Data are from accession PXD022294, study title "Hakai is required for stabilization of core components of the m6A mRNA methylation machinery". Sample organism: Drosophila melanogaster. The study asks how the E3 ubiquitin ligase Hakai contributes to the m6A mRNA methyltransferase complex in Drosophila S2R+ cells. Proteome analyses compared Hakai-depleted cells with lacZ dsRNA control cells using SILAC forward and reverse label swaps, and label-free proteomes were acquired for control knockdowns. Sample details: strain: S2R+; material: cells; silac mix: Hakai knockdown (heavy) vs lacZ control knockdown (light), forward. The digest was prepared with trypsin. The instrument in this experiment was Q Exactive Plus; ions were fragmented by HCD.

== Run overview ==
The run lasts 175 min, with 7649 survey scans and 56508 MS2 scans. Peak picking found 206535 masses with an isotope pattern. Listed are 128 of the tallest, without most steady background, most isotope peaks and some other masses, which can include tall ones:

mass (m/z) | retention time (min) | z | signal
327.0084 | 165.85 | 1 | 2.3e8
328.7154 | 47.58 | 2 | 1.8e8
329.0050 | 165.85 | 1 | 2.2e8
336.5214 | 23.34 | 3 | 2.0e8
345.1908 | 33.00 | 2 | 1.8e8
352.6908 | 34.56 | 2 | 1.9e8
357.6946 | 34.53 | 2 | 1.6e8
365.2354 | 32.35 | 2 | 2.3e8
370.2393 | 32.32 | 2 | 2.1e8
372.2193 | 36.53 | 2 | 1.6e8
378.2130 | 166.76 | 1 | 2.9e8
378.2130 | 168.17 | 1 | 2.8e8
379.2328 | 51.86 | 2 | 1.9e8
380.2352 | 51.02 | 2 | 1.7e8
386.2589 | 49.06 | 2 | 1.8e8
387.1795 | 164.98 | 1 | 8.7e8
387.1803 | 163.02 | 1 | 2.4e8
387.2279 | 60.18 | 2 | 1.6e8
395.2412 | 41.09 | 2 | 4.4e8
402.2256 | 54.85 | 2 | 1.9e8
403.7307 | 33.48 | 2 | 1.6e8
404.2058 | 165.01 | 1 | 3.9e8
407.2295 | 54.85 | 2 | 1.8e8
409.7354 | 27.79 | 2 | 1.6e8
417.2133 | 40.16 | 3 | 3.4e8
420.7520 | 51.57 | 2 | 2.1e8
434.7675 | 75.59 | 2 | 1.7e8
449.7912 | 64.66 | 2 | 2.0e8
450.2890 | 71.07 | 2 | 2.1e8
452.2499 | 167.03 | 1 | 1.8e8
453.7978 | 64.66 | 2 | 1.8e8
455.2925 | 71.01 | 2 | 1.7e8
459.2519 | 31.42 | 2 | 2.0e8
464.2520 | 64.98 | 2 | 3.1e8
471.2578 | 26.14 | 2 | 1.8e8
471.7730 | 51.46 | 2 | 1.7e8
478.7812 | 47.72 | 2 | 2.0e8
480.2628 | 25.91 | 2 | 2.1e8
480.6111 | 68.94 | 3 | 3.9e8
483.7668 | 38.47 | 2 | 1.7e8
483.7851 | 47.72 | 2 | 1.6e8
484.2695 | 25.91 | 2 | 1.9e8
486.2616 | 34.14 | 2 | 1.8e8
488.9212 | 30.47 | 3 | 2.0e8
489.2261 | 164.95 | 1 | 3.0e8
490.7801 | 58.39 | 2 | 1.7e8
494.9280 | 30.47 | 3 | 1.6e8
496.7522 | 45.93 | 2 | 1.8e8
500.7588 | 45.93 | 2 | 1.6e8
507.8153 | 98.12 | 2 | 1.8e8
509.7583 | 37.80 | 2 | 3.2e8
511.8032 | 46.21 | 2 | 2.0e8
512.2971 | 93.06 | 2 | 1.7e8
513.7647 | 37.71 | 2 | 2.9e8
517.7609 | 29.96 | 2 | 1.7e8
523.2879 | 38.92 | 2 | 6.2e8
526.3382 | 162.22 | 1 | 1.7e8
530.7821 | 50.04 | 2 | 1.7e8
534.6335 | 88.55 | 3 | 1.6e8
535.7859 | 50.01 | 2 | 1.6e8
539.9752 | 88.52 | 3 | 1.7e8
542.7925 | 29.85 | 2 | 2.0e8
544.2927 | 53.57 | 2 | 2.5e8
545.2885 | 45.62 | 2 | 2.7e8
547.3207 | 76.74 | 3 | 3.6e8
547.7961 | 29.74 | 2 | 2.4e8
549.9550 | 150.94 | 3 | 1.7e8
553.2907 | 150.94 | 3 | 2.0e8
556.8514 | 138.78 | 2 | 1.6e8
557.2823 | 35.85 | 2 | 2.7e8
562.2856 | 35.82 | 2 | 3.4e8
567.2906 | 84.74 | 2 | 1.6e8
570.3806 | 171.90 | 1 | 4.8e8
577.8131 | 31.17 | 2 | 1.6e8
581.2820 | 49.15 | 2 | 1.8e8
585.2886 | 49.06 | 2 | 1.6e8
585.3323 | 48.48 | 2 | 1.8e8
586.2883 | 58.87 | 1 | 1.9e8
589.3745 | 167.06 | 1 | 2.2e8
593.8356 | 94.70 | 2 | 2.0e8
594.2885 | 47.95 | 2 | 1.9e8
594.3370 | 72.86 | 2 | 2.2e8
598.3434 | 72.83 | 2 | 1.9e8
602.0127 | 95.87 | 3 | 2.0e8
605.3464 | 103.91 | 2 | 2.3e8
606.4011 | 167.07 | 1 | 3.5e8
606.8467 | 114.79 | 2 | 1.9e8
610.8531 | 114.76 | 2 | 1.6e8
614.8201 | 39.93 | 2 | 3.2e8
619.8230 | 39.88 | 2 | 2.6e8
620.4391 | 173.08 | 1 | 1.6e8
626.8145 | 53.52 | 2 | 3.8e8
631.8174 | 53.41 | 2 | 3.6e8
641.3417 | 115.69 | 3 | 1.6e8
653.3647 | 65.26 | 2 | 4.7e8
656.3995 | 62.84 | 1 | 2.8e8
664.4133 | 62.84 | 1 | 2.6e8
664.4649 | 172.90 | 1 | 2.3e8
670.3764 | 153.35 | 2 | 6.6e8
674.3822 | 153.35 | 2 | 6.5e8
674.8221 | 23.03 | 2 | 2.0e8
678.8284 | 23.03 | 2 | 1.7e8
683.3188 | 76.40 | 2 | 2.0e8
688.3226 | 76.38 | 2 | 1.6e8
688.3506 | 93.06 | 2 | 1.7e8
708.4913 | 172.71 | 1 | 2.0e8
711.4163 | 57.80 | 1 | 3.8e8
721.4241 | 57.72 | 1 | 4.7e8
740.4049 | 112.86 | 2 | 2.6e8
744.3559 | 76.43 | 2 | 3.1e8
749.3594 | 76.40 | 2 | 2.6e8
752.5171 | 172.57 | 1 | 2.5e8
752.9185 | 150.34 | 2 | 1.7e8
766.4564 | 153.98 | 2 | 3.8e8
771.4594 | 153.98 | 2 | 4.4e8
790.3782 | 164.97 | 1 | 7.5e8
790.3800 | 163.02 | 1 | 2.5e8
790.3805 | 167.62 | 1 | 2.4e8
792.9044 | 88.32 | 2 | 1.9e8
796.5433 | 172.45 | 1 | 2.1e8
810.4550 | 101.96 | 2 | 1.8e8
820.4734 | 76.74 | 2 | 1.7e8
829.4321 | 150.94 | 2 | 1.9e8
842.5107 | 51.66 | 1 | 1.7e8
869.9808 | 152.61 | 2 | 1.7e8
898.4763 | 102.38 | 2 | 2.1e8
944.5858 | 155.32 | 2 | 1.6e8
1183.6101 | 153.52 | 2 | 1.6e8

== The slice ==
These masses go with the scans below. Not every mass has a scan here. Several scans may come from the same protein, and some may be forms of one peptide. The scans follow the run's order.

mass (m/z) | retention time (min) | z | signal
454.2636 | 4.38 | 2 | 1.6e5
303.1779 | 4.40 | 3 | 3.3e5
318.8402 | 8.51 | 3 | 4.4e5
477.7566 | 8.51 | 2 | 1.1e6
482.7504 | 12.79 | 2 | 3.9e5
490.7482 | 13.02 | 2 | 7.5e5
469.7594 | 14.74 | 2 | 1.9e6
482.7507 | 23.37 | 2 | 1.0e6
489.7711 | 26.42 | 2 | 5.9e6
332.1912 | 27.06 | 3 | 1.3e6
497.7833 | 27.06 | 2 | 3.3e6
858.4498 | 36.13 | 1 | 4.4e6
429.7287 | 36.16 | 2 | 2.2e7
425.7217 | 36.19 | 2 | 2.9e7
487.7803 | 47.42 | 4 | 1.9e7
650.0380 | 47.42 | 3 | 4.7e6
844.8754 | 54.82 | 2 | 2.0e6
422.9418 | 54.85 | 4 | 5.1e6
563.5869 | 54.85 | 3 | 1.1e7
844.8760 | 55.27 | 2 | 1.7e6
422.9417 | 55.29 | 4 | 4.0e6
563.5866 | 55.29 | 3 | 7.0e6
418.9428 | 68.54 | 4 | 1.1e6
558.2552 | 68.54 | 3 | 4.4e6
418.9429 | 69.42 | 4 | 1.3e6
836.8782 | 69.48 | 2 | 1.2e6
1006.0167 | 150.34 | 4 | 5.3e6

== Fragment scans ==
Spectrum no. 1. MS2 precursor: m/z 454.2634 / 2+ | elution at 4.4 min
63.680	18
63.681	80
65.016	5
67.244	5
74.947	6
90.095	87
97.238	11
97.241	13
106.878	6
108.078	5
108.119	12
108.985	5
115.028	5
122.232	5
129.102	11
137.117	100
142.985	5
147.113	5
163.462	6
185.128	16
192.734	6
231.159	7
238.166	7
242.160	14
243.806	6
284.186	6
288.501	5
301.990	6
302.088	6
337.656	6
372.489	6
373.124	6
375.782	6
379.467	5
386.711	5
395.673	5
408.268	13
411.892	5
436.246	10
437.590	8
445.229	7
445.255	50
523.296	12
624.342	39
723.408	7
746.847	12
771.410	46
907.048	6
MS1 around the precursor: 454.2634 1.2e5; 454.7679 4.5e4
Assigned peaks: prec-H2O++ = 445.26 | y6 = 771.41 | y5 = 624.34 | y1 = 185.13 | y3 = 408.27 | y4 = 523.30 | b6 = 723.41 | b2 = 284.19
Rank 1: K[Label:13C(6)15N(2)]FTDSK[Label:13C(6)15N(2)]R[Label:13C(6)15N(4)] (confidence 99%)

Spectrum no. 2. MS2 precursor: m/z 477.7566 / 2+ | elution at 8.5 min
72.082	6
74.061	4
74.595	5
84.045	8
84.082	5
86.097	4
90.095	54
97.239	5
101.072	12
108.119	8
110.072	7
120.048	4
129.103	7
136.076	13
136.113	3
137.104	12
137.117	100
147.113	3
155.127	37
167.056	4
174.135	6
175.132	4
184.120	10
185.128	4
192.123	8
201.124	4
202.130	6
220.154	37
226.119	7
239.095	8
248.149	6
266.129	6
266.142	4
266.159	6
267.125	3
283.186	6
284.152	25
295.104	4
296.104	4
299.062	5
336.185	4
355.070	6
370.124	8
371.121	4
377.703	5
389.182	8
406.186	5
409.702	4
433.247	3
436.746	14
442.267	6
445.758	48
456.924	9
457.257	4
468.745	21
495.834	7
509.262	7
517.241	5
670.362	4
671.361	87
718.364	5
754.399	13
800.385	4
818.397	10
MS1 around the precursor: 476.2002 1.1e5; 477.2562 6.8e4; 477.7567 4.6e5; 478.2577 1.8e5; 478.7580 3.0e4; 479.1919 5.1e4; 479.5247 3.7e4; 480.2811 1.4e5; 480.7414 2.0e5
Assigned peaks: y1-H2O = 137.12 | y5 = 671.36 | prec-CH4SO++ = 445.76 | b2-CH4SO = 220.15 | y1 = 155.13 | b2 = 284.15 | y6-CH4SO = 754.40 | imm Y = 136.08 | imm Q = 101.07 | y6 = 818.40 | imm Q-NH3 = 84.05 | internal PQY = 389.18 | b4 = 509.26 | y2 = 283.19 | y2-NH3 = 266.16 | internal PQYQ = 517.24 | y6-CH4SO++ = 377.70 | b6 = 800.39 | y5++ = 336.19 | b2-H2O = 266.14 | y6++ = 409.70 | b2-NH3 = 267.13
Rank 1: K[Label:13C(6)15N(2)]M[Oxidation]PQYQK[Label:13C(6)15N(2)] (confidence 99%)

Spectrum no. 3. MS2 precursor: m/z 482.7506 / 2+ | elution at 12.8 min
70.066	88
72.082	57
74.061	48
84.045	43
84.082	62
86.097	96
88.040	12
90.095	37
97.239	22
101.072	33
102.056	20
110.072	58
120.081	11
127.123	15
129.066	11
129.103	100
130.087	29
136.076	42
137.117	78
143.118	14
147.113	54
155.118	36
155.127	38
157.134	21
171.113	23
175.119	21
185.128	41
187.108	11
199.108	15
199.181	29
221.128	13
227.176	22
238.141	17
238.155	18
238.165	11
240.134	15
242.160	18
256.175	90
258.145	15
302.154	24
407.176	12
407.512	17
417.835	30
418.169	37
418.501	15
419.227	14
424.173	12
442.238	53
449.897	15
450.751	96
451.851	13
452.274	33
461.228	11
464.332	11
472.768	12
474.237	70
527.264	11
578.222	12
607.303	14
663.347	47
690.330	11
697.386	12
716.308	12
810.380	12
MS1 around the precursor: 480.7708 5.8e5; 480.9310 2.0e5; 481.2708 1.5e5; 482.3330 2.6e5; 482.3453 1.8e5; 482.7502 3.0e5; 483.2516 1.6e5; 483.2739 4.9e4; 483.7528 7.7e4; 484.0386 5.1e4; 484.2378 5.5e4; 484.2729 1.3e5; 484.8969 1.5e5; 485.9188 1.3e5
Assigned peaks: y1-H2O = 129.10 | prec-CH4SO++ = 450.75 | imm P = 70.07 | prec-NH3++ = 474.24 | imm K-NH3 = 84.08 | y1 = 147.11 | y5 = 663.35 | imm Q-NH3 = 84.05 | imm Y = 136.08 | b1 = 155.12 | imm Q = 101.07 | y1-NH3 = 130.09 | b2 = 302.15 | b2-CH4SO = 238.16 | y2-NH3 = 258.15 | a1 = 127.12 | y6 = 810.38 | b5 = 690.33 | b4 = 527.26
Rank 1: [Delta:H(2)C(2)]-KM[Oxidation]PQYQK (confidence 85%)

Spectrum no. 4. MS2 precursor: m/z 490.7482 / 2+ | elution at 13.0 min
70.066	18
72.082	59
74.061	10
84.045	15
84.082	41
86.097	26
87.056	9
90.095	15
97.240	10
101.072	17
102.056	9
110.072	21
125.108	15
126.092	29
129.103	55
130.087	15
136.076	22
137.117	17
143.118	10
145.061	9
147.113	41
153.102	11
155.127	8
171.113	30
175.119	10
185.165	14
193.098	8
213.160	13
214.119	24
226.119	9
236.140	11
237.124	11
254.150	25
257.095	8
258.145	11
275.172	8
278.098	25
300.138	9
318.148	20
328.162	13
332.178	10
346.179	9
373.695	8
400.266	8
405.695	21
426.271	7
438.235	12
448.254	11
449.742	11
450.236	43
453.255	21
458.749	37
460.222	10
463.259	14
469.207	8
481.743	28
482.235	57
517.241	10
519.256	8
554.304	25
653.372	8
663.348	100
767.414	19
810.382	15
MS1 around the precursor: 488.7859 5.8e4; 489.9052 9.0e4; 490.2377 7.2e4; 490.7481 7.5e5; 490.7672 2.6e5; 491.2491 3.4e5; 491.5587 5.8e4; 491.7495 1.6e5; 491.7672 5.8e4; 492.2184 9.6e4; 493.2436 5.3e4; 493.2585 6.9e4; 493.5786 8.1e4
Compared with scan 3, the neutral mass is about 16.00 Da heavier. Shared peaks include that scan's y1, y5 and y6. Moved by the same mass: scan 3's b1 to 171.11, b2 to 318.15.
Assigned peaks: y5 = 663.35 | prec-NH3++ = 482.24 | y1-H2O = 129.10 | imm K-NH3 = 84.08 | y1 = 147.11 | prec-CH4SO++ = 458.75 | b1 = 171.11 | prec-H2O++ = 481.74 | b2-CH4SO = 254.15 | imm Y = 136.08 | y6++ = 405.70 | b2 = 318.15 | imm P = 70.07 | imm Q = 101.07 | imm Q-NH3 = 84.05 | y1-NH3 = 130.09 | y6 = 810.38 | y3 = 438.24 | y2-NH3 = 258.15 | internal PQYQ = 517.24 | a1 = 143.12 | y5++ = 332.18 | b2-H2O = 300.14 | y2 = 275.17 | y6-CH4SO++ = 373.70
Rank 1: [Acetyl]-KM[Oxidation]PQYQK (confidence 90%)

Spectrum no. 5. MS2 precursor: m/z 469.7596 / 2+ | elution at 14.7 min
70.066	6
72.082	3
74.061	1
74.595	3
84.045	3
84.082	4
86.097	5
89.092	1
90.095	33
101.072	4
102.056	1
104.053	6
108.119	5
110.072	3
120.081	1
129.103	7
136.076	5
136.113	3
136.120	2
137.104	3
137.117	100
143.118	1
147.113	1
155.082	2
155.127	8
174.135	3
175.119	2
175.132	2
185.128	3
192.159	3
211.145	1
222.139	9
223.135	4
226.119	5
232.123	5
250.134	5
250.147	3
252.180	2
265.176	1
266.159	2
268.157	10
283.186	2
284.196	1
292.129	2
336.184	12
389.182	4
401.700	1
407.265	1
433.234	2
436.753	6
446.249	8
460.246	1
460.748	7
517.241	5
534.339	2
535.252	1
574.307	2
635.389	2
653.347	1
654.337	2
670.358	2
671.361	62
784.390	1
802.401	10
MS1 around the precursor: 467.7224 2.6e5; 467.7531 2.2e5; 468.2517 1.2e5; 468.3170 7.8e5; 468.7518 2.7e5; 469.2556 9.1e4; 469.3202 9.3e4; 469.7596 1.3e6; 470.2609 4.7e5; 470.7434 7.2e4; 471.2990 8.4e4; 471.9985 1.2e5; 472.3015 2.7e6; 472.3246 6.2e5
Relative to scan 2, this peptide measures about 15.99 Da lighter. Recurring here: scan 2's y1, y2, y5 and y5++. Moved by the same mass, divided by the ion's charge: that scan's b2 to 268.16, b6 to 784.39, y6 to 802.40, y6++ to 401.70.
Assigned peaks: y1-H2O = 137.12 | y5 = 671.36 | y5++ = 336.18 | y6 = 802.40 | b2 = 268.16 | y1 = 155.13 | y3 = 446.25 | imm P = 70.07 | imm M = 104.05 | imm Y = 136.08 | internal PQYQ = 517.24 | internal PQY = 389.18 | imm Q = 101.07 | imm Q-NH3 = 84.05 | b2-H2O = 250.15 | y2 = 283.19 | y4 = 574.31 | y5-NH3 = 654.34 | y2-NH3 = 266.16 | b6 = 784.39 | y2-H2O = 265.18 | y6++ = 401.70
Rank 1: K[Label:13C(6)15N(2)]MPQYQK[Label:13C(6)15N(2)] (confidence 99%)

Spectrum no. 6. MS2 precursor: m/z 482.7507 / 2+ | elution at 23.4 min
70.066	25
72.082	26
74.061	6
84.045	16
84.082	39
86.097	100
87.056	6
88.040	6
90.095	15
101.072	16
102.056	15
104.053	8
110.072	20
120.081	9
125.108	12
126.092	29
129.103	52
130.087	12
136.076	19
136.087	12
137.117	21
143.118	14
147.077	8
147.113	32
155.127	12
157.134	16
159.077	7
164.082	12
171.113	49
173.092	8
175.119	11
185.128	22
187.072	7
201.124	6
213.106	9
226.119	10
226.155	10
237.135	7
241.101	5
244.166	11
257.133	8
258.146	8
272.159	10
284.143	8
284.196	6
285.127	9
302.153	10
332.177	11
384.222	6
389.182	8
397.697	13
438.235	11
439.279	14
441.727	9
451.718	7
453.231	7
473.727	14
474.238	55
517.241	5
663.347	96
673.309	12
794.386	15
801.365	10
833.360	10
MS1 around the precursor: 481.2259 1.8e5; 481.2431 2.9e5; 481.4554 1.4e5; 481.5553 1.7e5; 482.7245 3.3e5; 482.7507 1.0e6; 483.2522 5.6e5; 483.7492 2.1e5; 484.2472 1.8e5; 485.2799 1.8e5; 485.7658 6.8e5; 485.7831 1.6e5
Against scan 4, the neutral mass is about 16.00 Da lighter. The peaks in common include scan 4's b1, y1, y3, y5 and y5++. Shifted by that mass, divided by the ion's charge: that scan's b2 to 302.15, y6 to 794.39, y6++ to 397.70.
Assigned peaks: y5 = 663.35 | prec-NH3++ = 474.24 | y1-H2O = 129.10 | b1 = 171.11 | imm K-NH3 = 84.08 | y1 = 147.11 | imm P = 70.07 | imm Y = 136.08 | imm Q = 101.07 | imm Q-NH3 = 84.05 | y6 = 794.39 | a1 = 143.12 | y6++ = 397.70 | y1-NH3 = 130.09 | y5++ = 332.18 | y3 = 438.24 | b2 = 302.15 | b6-NH3 = 801.37 | b2-NH3 = 285.13 | y6-NH3++ = 389.18 | imm M = 104.05 | b2-H2O = 284.14 | y2-NH3 = 258.15 | internal PQYQ = 517.24
Rank 1: [Acetyl]-KMPQYQK (confidence 90%)

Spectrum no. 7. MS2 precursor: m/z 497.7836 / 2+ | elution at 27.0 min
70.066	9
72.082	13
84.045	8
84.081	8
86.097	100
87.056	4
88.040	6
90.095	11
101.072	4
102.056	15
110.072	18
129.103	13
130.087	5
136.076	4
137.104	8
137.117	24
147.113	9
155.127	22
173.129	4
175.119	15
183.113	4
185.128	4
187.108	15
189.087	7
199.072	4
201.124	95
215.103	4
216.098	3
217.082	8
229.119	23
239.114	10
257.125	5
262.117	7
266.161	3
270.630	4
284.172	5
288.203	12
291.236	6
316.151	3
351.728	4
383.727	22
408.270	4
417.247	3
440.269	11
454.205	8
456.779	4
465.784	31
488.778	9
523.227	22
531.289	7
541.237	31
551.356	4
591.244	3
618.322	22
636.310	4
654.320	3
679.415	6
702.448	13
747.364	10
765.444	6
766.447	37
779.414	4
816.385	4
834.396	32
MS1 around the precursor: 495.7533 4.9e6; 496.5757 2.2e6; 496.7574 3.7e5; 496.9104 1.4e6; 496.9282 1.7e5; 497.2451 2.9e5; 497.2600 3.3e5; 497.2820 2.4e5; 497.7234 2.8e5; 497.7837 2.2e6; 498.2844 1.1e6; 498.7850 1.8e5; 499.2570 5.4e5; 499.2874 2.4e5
Assigned peaks: imm L/I = 86.10 | a2 = 201.12 | y6 = 766.45 | prec-CH4SO++ = 465.78 | y1-H2O = 137.12 | b2 = 229.12 | y1 = 155.13 | y6++ = 383.73 | y6-CH4SO = 702.45 | y7++ = 440.27 | prec-H2O++ = 488.78 | imm Q-NH3 = 84.05 | a1 = 88.04 | y2 = 291.24 | y5 = 679.42 | y7-CH4SO++ = 408.27 | y4 = 551.36 | y6-CH4SO++ = 351.73 | imm Q = 101.07 | internal SQ = 216.10 | b5 = 591.24 | b3 = 316.15
Rank 1: DLSQM[Oxidation]IK[Label:13C(6)15N(2)]K[Label:13C(6)15N(2)] (confidence 99%)

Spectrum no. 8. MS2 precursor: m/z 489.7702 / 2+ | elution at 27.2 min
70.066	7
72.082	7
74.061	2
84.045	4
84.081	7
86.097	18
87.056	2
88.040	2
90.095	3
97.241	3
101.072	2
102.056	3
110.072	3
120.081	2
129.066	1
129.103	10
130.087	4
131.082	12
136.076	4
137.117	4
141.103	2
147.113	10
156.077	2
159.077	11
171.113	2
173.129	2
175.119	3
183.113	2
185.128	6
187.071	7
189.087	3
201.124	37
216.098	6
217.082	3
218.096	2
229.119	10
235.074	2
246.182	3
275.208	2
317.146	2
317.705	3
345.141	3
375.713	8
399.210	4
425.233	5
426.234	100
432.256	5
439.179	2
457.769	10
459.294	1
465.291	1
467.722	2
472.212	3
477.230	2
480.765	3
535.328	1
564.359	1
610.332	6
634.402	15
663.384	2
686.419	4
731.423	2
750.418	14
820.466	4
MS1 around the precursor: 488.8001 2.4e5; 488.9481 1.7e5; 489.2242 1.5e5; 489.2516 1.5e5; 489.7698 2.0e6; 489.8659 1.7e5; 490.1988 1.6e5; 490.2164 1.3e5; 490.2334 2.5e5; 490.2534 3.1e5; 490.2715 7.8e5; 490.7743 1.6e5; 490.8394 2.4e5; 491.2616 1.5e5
Compared with scan 7, the neutral mass is about 16.03 Da lighter. The peaks in common include that scan's b2. Moved by the same mass, divided by the ion's charge: scan 7's y2 to 275.21, y4 to 535.33, y5 to 663.38, y6 to 750.42, y6++ to 375.71.
Assigned peaks: a2 = 201.12 | imm L/I = 86.10 | y6 = 750.42 | prec-CH4SO++ = 457.77 | y1 = 147.11 | y1-H2O = 129.10 | b2 = 229.12 | y6++ = 375.71 | imm K-NH3 = 84.08 | y7++ = 432.26 | y1-NH3 = 130.09 | y6-CH4SO = 686.42 | imm Q-NH3 = 84.05 | prec-H2O++ = 480.77 | imm Q = 101.07 | y2 = 275.21 | a1 = 88.04 | y5 = 663.38 | y4 = 535.33
Rank 1: DLSQM[Oxidation]IKK (confidence 99%)

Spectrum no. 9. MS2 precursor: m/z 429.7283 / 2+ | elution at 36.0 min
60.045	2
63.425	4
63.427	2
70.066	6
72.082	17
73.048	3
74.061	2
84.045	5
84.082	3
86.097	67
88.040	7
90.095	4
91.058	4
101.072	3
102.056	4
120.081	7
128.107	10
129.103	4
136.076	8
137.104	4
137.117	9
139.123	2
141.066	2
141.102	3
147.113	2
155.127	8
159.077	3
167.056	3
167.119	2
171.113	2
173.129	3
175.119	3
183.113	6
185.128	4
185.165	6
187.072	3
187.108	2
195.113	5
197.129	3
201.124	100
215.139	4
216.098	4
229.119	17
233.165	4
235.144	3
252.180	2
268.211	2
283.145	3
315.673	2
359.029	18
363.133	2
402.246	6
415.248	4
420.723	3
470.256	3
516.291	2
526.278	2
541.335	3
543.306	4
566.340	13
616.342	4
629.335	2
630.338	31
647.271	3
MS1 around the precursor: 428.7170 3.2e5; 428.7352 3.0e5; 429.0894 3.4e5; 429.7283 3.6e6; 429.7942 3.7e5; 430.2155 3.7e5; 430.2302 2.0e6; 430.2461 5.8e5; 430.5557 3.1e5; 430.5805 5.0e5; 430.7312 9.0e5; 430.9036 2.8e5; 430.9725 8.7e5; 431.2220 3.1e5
Compared with scan 7, the neutral mass is about 136.11 Da lighter. The peaks in common include scan 7's b2 and y1. Moved by the same mass, divided by the ion's charge: that scan's y4 to 415.25 (y3 here), y5 to 543.31 (y4 here), y6 to 630.34 (y5 here), y6++ to 315.67 (y5++ here).
Assigned peaks: a2 = 201.12 | imm L/I = 86.10 | y5 = 630.34 | b2 = 229.12 | y5-CH4SO = 566.34 | y1-H2O = 137.12 | y1 = 155.13 | a1 = 88.04 | imm Q-NH3 = 84.05 | internal SQ = 216.10 | y4 = 543.31 | y3 = 415.25 | imm Q = 101.07 | prec-H2O++ = 420.72 | imm S = 60.05 | internal SQM[Oxidation] = 363.13 | y2 = 268.21 | y4-NH3 = 526.28 | y5++ = 315.67
Rank 1: DLSQM[Oxidation]IK[Label:13C(6)15N(2)] (confidence 99%)

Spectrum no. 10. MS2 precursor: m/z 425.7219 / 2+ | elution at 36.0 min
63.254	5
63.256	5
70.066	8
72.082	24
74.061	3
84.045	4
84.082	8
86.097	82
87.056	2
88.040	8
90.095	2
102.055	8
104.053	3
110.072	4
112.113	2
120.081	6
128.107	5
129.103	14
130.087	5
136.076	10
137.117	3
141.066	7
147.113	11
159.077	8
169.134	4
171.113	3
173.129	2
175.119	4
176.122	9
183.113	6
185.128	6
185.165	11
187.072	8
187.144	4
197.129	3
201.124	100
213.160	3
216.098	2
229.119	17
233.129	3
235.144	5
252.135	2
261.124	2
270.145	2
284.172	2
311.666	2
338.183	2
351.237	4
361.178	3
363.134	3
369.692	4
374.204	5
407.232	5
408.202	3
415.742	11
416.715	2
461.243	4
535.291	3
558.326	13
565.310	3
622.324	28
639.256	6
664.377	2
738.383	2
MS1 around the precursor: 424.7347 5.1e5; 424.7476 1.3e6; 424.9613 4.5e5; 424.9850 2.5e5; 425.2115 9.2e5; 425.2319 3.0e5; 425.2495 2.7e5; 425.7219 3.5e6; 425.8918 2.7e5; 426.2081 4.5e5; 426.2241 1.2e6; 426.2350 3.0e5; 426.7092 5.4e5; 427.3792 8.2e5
Assigned peaks: a2 = 201.12 | imm L/I = 86.10 | y5 = 622.32 | b2 = 229.12 | y1-H2O = 129.10 | y5-CH4SO = 558.33 | y1 = 147.11 | imm K-NH3 = 84.08 | a1 = 88.04 | y1-NH3 = 130.09 | y3 = 407.23 | imm Q-NH3 = 84.05 | internal SQM[Oxidation] = 363.13 | imm M = 104.05 | y4 = 535.29 | y5++ = 311.67 | internal SQ = 216.10 | prec-H2O++ = 416.72
Rank 1: DLSQM[Oxidation]IK (confidence 45%)

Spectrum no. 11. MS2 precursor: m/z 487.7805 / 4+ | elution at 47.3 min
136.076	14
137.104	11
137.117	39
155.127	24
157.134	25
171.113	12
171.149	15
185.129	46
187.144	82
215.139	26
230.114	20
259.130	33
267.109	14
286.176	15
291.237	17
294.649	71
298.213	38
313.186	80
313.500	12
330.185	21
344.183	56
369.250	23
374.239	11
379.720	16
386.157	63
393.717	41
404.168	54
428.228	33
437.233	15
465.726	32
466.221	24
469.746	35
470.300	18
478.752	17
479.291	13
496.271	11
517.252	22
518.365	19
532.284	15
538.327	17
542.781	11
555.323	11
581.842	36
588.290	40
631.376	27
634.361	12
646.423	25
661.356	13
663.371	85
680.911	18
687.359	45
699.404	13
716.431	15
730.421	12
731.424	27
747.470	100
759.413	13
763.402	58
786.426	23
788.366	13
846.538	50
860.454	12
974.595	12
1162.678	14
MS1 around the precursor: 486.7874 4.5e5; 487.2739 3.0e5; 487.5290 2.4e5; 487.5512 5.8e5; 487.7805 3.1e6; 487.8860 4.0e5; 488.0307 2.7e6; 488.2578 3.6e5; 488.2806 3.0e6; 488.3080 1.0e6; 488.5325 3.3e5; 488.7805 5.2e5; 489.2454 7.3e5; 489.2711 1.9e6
Assigned peaks: y6 = 747.47 | b5++ = 294.65 | b3-H2O = 386.16 | b6++ = 344.18 | b3 = 404.17 | y7 = 846.54 | internal IA = 185.13 | b6 = 687.36 | b7++ = 393.72 | b5 = 588.29 | y1-H2O = 137.12 | y10++ = 581.84 | b8-H2O++ = 428.23 | b4++ = 259.13 | y11++ = 631.38 | y5 = 646.42 | internal IA-CO = 157.13 | y1 = 155.13 | b7 = 786.43 | b4 = 517.25 | internal TQ = 230.11 | y4 = 518.37 | y12++ = 680.91 | y2 = 291.24 | y9++ = 538.33 | b9-H2O++ = 478.75 | y13++ = 716.43 | b8++ = 437.23 | internal VVS = 286.18 | y10 = 1162.68 | b2 = 267.11 | y8-NH3++ = 479.29 | y8 = 974.60 | internal AV = 171.11 | y6++ = 374.24 | b10-H2O++ = 542.78
Rank 1: HEHIAVVSTQVTQNLK[Label:13C(6)15N(2)]K[Label:13C(6)15N(2)] (confidence 99%)

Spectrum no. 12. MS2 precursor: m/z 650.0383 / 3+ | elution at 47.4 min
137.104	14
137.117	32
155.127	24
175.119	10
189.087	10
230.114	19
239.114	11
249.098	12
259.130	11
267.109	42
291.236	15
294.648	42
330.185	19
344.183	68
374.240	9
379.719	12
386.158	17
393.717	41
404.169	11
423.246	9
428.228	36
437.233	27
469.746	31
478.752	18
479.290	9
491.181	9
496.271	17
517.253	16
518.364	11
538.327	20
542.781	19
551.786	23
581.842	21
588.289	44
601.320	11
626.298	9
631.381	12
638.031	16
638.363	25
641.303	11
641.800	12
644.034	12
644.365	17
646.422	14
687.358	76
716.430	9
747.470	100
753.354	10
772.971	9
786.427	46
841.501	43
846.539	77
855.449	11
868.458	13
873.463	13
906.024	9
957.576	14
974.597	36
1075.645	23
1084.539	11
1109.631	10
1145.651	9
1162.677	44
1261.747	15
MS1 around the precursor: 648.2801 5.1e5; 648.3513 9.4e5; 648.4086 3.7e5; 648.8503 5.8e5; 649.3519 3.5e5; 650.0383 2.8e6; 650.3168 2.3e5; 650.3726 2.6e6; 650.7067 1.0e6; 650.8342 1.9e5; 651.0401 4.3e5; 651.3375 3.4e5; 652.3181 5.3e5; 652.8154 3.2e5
Same neutral mass as scan 11, at another charge and at about the same time. Shared peaks include scan 11's y6++, y7, y8, y9++, y10, y10++, y11++ and y13++.
Assigned peaks: y6 = 747.47 | y7 = 846.54 | b6 = 687.36 | b6++ = 344.18 | b7 = 786.43 | b5 = 588.29 | y10 = 1162.68 | y15++ = 841.50 | b2 = 267.11 | b5++ = 294.65 | b7++ = 393.72 | b8-H2O++ = 428.23 | y8 = 974.60 | y1-H2O = 137.12 | b8++ = 437.23 | y1 = 155.13 | y9 = 1075.65 | b10++ = 551.79 | y10++ = 581.84 | y9++ = 538.33 | b10-H2O++ = 542.78 | internal TQ = 230.11 | b9-H2O++ = 478.75 | b3-H2O = 386.16 | prec-NH3+++ = 644.37 | b4 = 517.25 | y2 = 291.24 | y11 = 1261.75 | y5 = 646.42 | y8-NH3 = 957.58 | b8 = 873.46 | b2-H2O = 249.10 | y11++ = 631.38 | prec-H2O+++ = 644.03 | b4++ = 259.13 | b11++ = 601.32 | y4 = 518.36 | b3 = 404.17 | a2 = 239.11 | b8-H2O = 855.45 | internal ST = 189.09 | y16++ = 906.02 | y6++ = 374.24 | y8-NH3++ = 479.29 | y10-NH3 = 1145.65 | y13++ = 716.43 | y14++ = 772.97
Rank 1: HEHIAVVSTQVTQNLK[Label:13C(6)15N(2)]K[Label:13C(6)15N(2)] (confidence 99%)

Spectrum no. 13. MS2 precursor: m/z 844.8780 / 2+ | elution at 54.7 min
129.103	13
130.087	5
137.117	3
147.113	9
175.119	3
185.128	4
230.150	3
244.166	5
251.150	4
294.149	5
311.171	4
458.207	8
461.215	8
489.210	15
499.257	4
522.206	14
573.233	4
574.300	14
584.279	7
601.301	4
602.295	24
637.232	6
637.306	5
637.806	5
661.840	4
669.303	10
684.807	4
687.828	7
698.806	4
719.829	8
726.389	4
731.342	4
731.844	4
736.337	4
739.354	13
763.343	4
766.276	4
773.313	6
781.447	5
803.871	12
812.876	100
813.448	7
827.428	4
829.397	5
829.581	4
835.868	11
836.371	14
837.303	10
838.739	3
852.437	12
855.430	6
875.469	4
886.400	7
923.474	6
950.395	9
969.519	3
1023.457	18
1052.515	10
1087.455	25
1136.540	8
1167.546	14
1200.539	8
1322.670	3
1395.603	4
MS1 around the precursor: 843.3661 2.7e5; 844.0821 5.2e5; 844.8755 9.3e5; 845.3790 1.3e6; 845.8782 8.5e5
Assigned peaks: prec-CH4SO++ = 812.88 | y8 = 1087.46 | b5 = 602.30 | y8-CH4SO = 1023.46 | b4 = 489.21 | y3 = 522.21 | b10 = 1167.55 | a5 = 574.30 | prec-H2O++ M+1 = 836.37 | b6 = 739.35 | y1-H2O = 129.10 | b7 = 852.44 | prec-H2O++ = 835.87 | b9 = 1052.52 | y10++ = 669.30 | y7 = 950.40 | y1 = 147.11 | y11++ = 719.83 | y3-CH4SO = 458.21 | y9 = 1200.54 | a4 = 461.22 | y9-CH4SO = 1136.54 | y7-CH4SO = 886.40 | y11-CH4SO++ = 687.83 | b10++ = 584.28 | y6-CH4SO = 773.31 | b8 = 923.47 | y4 = 637.23 | y10-CH4SO++ M+1 = 637.81 | y1-NH3 = 130.09 | y2 = 294.15 | y10-CH4SO++ = 637.31 | y4-CH4SO = 573.23 | internal HL = 251.15 | y5 = 766.28 | internal LA = 185.13 | y12++ = 763.34 | y12-CH4SO++ M+1 = 731.84 | b11 = 1395.60 | y12-CH4SO++ = 731.34 | y2-CH4SO = 230.15
Rank 1: YSTHLHLAEDC[Nethylmaleimide]M[Oxidation]K (confidence 99%)

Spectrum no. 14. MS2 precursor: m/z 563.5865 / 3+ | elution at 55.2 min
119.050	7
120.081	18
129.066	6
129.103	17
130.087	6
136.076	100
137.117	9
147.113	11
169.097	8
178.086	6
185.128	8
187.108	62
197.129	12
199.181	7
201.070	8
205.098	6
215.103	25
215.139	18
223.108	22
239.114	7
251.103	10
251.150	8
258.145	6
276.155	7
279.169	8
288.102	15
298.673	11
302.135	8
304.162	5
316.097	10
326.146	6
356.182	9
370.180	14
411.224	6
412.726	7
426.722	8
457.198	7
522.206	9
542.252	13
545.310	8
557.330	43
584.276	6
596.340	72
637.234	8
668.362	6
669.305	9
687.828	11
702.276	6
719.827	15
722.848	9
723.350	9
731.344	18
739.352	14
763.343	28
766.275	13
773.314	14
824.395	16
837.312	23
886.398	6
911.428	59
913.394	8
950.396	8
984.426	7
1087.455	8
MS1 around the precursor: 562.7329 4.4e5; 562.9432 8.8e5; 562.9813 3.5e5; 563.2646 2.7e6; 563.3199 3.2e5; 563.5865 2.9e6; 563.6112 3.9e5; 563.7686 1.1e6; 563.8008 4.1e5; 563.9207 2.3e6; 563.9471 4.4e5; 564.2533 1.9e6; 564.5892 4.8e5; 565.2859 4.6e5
Same neutral mass as scan 13, in a different charge state and at about the same time. Recurring here: scan 13's y3, y4, y5, y7, y8, y10++, y11++ and y12++.
Assigned peaks: imm Y = 136.08 | y12++ = 763.34 | y6 = 837.31 | a2 = 223.11 | y12-CH4SO++ = 731.34 | y1-H2O = 129.10 | y11++ = 719.83 | b6 = 739.35 | y6-CH4SO = 773.31 | b6++ = 370.18 | y5 = 766.28 | prec-CH4SO+++ = 542.25 | y1 = 147.11 | y11-CH4SO++ = 687.83 | b2 = 251.10 | y10++ = 669.31 | y3 = 522.21 | b7++ = 426.72 | y8 = 1087.46 | y4 = 637.23 | y7 = 950.40 | y1-NH3 = 130.09 | y5-CH4SO = 702.28 | internal STH = 326.15 | y7-CH4SO = 886.40 | b10++ = 584.28
Rank 1: YSTHLHLAEDC[Nethylmaleimide]M[Oxidation]K (confidence 99%)

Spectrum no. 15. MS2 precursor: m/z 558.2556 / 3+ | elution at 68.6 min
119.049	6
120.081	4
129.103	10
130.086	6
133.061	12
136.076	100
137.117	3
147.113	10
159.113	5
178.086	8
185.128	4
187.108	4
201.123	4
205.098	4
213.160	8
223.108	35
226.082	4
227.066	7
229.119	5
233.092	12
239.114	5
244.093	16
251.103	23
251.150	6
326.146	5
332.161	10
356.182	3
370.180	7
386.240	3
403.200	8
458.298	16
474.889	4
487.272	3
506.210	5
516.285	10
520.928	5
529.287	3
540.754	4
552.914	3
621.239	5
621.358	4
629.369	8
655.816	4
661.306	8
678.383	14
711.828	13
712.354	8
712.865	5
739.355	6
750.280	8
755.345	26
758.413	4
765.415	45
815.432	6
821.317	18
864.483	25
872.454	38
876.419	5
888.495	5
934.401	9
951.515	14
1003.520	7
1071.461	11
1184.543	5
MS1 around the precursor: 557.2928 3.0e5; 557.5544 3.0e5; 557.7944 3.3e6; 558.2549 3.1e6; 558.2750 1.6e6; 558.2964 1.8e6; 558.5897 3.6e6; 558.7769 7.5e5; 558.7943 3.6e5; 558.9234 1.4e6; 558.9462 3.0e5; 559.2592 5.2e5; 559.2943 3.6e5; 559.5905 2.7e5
Against scan 14, the neutral mass is about 15.99 Da lighter. Recurring here: scan 14's b2, b6, b6++ and y1. Shifted by that mass: scan 14's y3 to 506.21, y4 to 621.24, y5 to 750.28, y6 to 821.32, y7 to 934.40.
Assigned peaks: imm Y = 136.08 | a2 = 223.11 | y12++ = 755.35 | b2 = 251.10 | y6 = 821.32 | y11++ = 711.83 | b2-H2O = 233.09 | y8 = 1071.46 | y1-H2O = 129.10 | y1 = 147.11 | y7 = 934.40 | y10++ = 661.31 | y5 = 750.28 | b6++ = 370.18 | b6 = 739.36 | y1-NH3 = 130.09 | internal HL = 251.15 | y4 = 621.24 | y3 = 506.21 | internal TH = 239.11 | y9 = 1184.54 | internal STH = 326.15 | internal LA = 185.13 | y11+++ = 474.89
Rank 1: YSTHLHLAEDC[Nethylmaleimide]MK (confidence 99%)
Further peaks fit a co-eluting peptide: YSVSGYPTLK (2+, m/z 557.79): y4 = 458.30 | y5 = 621.36 | y6 = 678.38 | y7 = 765.42 | y8 = 864.48 | y9 = 951.52

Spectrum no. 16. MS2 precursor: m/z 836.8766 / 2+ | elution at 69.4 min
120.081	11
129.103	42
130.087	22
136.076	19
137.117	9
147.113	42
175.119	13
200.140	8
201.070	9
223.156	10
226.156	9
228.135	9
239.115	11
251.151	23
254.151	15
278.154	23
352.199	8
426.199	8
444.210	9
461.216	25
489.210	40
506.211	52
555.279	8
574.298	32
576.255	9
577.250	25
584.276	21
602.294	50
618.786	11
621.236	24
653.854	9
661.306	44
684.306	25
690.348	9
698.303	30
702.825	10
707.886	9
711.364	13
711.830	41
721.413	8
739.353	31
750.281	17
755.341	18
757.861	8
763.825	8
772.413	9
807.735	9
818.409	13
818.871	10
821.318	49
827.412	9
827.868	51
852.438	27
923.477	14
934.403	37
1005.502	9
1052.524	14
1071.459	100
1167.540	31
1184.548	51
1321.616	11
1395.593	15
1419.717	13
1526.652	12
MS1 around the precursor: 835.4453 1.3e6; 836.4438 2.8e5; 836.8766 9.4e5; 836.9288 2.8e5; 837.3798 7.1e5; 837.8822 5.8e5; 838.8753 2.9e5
Same neutral mass as scan 15, at another charge. The peaks in common include that scan's y5, y6, y7, y8, y9, y10++, y11++ and y12++.
Assigned peaks: y8 = 1071.46 | y3 = 506.21 | y9 = 1184.55 | prec-H2O++ = 827.87 | b5 = 602.29 | y6 = 821.32 | y10++ = 661.31 | y1-H2O = 129.10 | y1 = 147.11 | y11++ = 711.83 | b4 = 489.21 | y7 = 934.40 | a5 = 574.30 | b6 = 739.35 | b10 = 1167.54 | b11++ = 698.30 | b7 = 852.44 | a4 = 461.22 | y4 = 621.24 | internal HL = 251.15 | y2 = 278.15 | y1-NH3 = 130.09 | b10++ = 584.28 | imm Y = 136.08 | y12++ = 755.34 | y5 = 750.28 | b11 = 1395.59 | b8 = 923.48 | b9 = 1052.52 | b12 = 1526.65 | internal TH = 239.12 | y10 = 1321.62 | y11-H2O++ = 702.83 | internal HL-CO = 223.16 | internal THL = 352.20 | b12++ = 763.83
Rank 1: YSTHLHLAEDC[Nethylmaleimide]MK (confidence 99%)

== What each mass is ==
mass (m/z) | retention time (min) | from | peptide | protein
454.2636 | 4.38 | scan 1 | K[Label:13C(6)15N(2)]FTDSK[Label:13C(6)15N(2)]R[Label:13C(6)15N(4)] | Rop
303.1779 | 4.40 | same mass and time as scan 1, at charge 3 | K[Label:13C(6)15N(2)]FTDSK[Label:13C(6)15N(2)]R[Label:13C(6)15N(4)] | Rop
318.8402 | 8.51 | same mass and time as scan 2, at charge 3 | K[Label:13C(6)15N(2)]M[Oxidation]PQYQK[Label:13C(6)15N(2)] | Rop
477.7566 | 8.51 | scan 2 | K[Label:13C(6)15N(2)]M[Oxidation]PQYQK[Label:13C(6)15N(2)] | Rop
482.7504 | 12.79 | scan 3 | [Delta:H(2)C(2)]-KM[Oxidation]PQYQK | Rop
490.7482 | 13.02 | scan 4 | [Acetyl]-KM[Oxidation]PQYQK | Rop
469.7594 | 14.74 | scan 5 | K[Label:13C(6)15N(2)]MPQYQK[Label:13C(6)15N(2)] | Rop
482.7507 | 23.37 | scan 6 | [Acetyl]-KMPQYQK | Rop
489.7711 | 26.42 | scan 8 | DLSQM[Oxidation]IKK | Rop
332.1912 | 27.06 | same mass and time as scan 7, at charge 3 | DLSQM[Oxidation]IK[Label:13C(6)15N(2)]K[Label:13C(6)15N(2)] | Rop
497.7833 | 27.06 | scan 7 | DLSQM[Oxidation]IK[Label:13C(6)15N(2)]K[Label:13C(6)15N(2)] | Rop
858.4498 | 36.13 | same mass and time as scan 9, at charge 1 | DLSQM[Oxidation]IK[Label:13C(6)15N(2)] | Rop
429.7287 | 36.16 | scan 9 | DLSQM[Oxidation]IK[Label:13C(6)15N(2)] | Rop
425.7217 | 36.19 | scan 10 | DLSQM[Oxidation]IK (only a guess) | Rop, if the peptide is right
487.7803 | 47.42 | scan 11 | HEHIAVVSTQVTQNLK[Label:13C(6)15N(2)]K[Label:13C(6)15N(2)] | Rop
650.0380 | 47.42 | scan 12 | HEHIAVVSTQVTQNLK[Label:13C(6)15N(2)]K[Label:13C(6)15N(2)] | Rop
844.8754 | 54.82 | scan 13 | YSTHLHLAEDC[Nethylmaleimide]M[Oxidation]K | Rop
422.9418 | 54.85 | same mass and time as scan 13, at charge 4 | YSTHLHLAEDC[Nethylmaleimide]M[Oxidation]K | Rop
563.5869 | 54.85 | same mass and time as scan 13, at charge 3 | YSTHLHLAEDC[Nethylmaleimide]M[Oxidation]K | Rop
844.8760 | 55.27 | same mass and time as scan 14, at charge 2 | YSTHLHLAEDC[Nethylmaleimide]M[Oxidation]K | Rop
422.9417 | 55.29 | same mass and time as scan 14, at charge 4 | YSTHLHLAEDC[Nethylmaleimide]M[Oxidation]K | Rop
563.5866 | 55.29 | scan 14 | YSTHLHLAEDC[Nethylmaleimide]M[Oxidation]K | Rop
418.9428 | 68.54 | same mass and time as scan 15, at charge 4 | YSTHLHLAEDC[Nethylmaleimide]MK | Rop
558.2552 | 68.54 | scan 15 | YSTHLHLAEDC[Nethylmaleimide]MK | Rop
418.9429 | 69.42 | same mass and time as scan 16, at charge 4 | YSTHLHLAEDC[Nethylmaleimide]MK | Rop
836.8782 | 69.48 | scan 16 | YSTHLHLAEDC[Nethylmaleimide]MK | Rop
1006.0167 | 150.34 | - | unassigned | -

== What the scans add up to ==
- Scans 1, 2, 3, 4, 5, 6, 7, 8, 9, 11, 12, 13, 14, 15 and 16: 6 peptides of Protein ROP (Rop, Q07327). These scans cover residues 302-324, 335-348 and 353-365 of its 597 residues. Scan 10 may belong here too.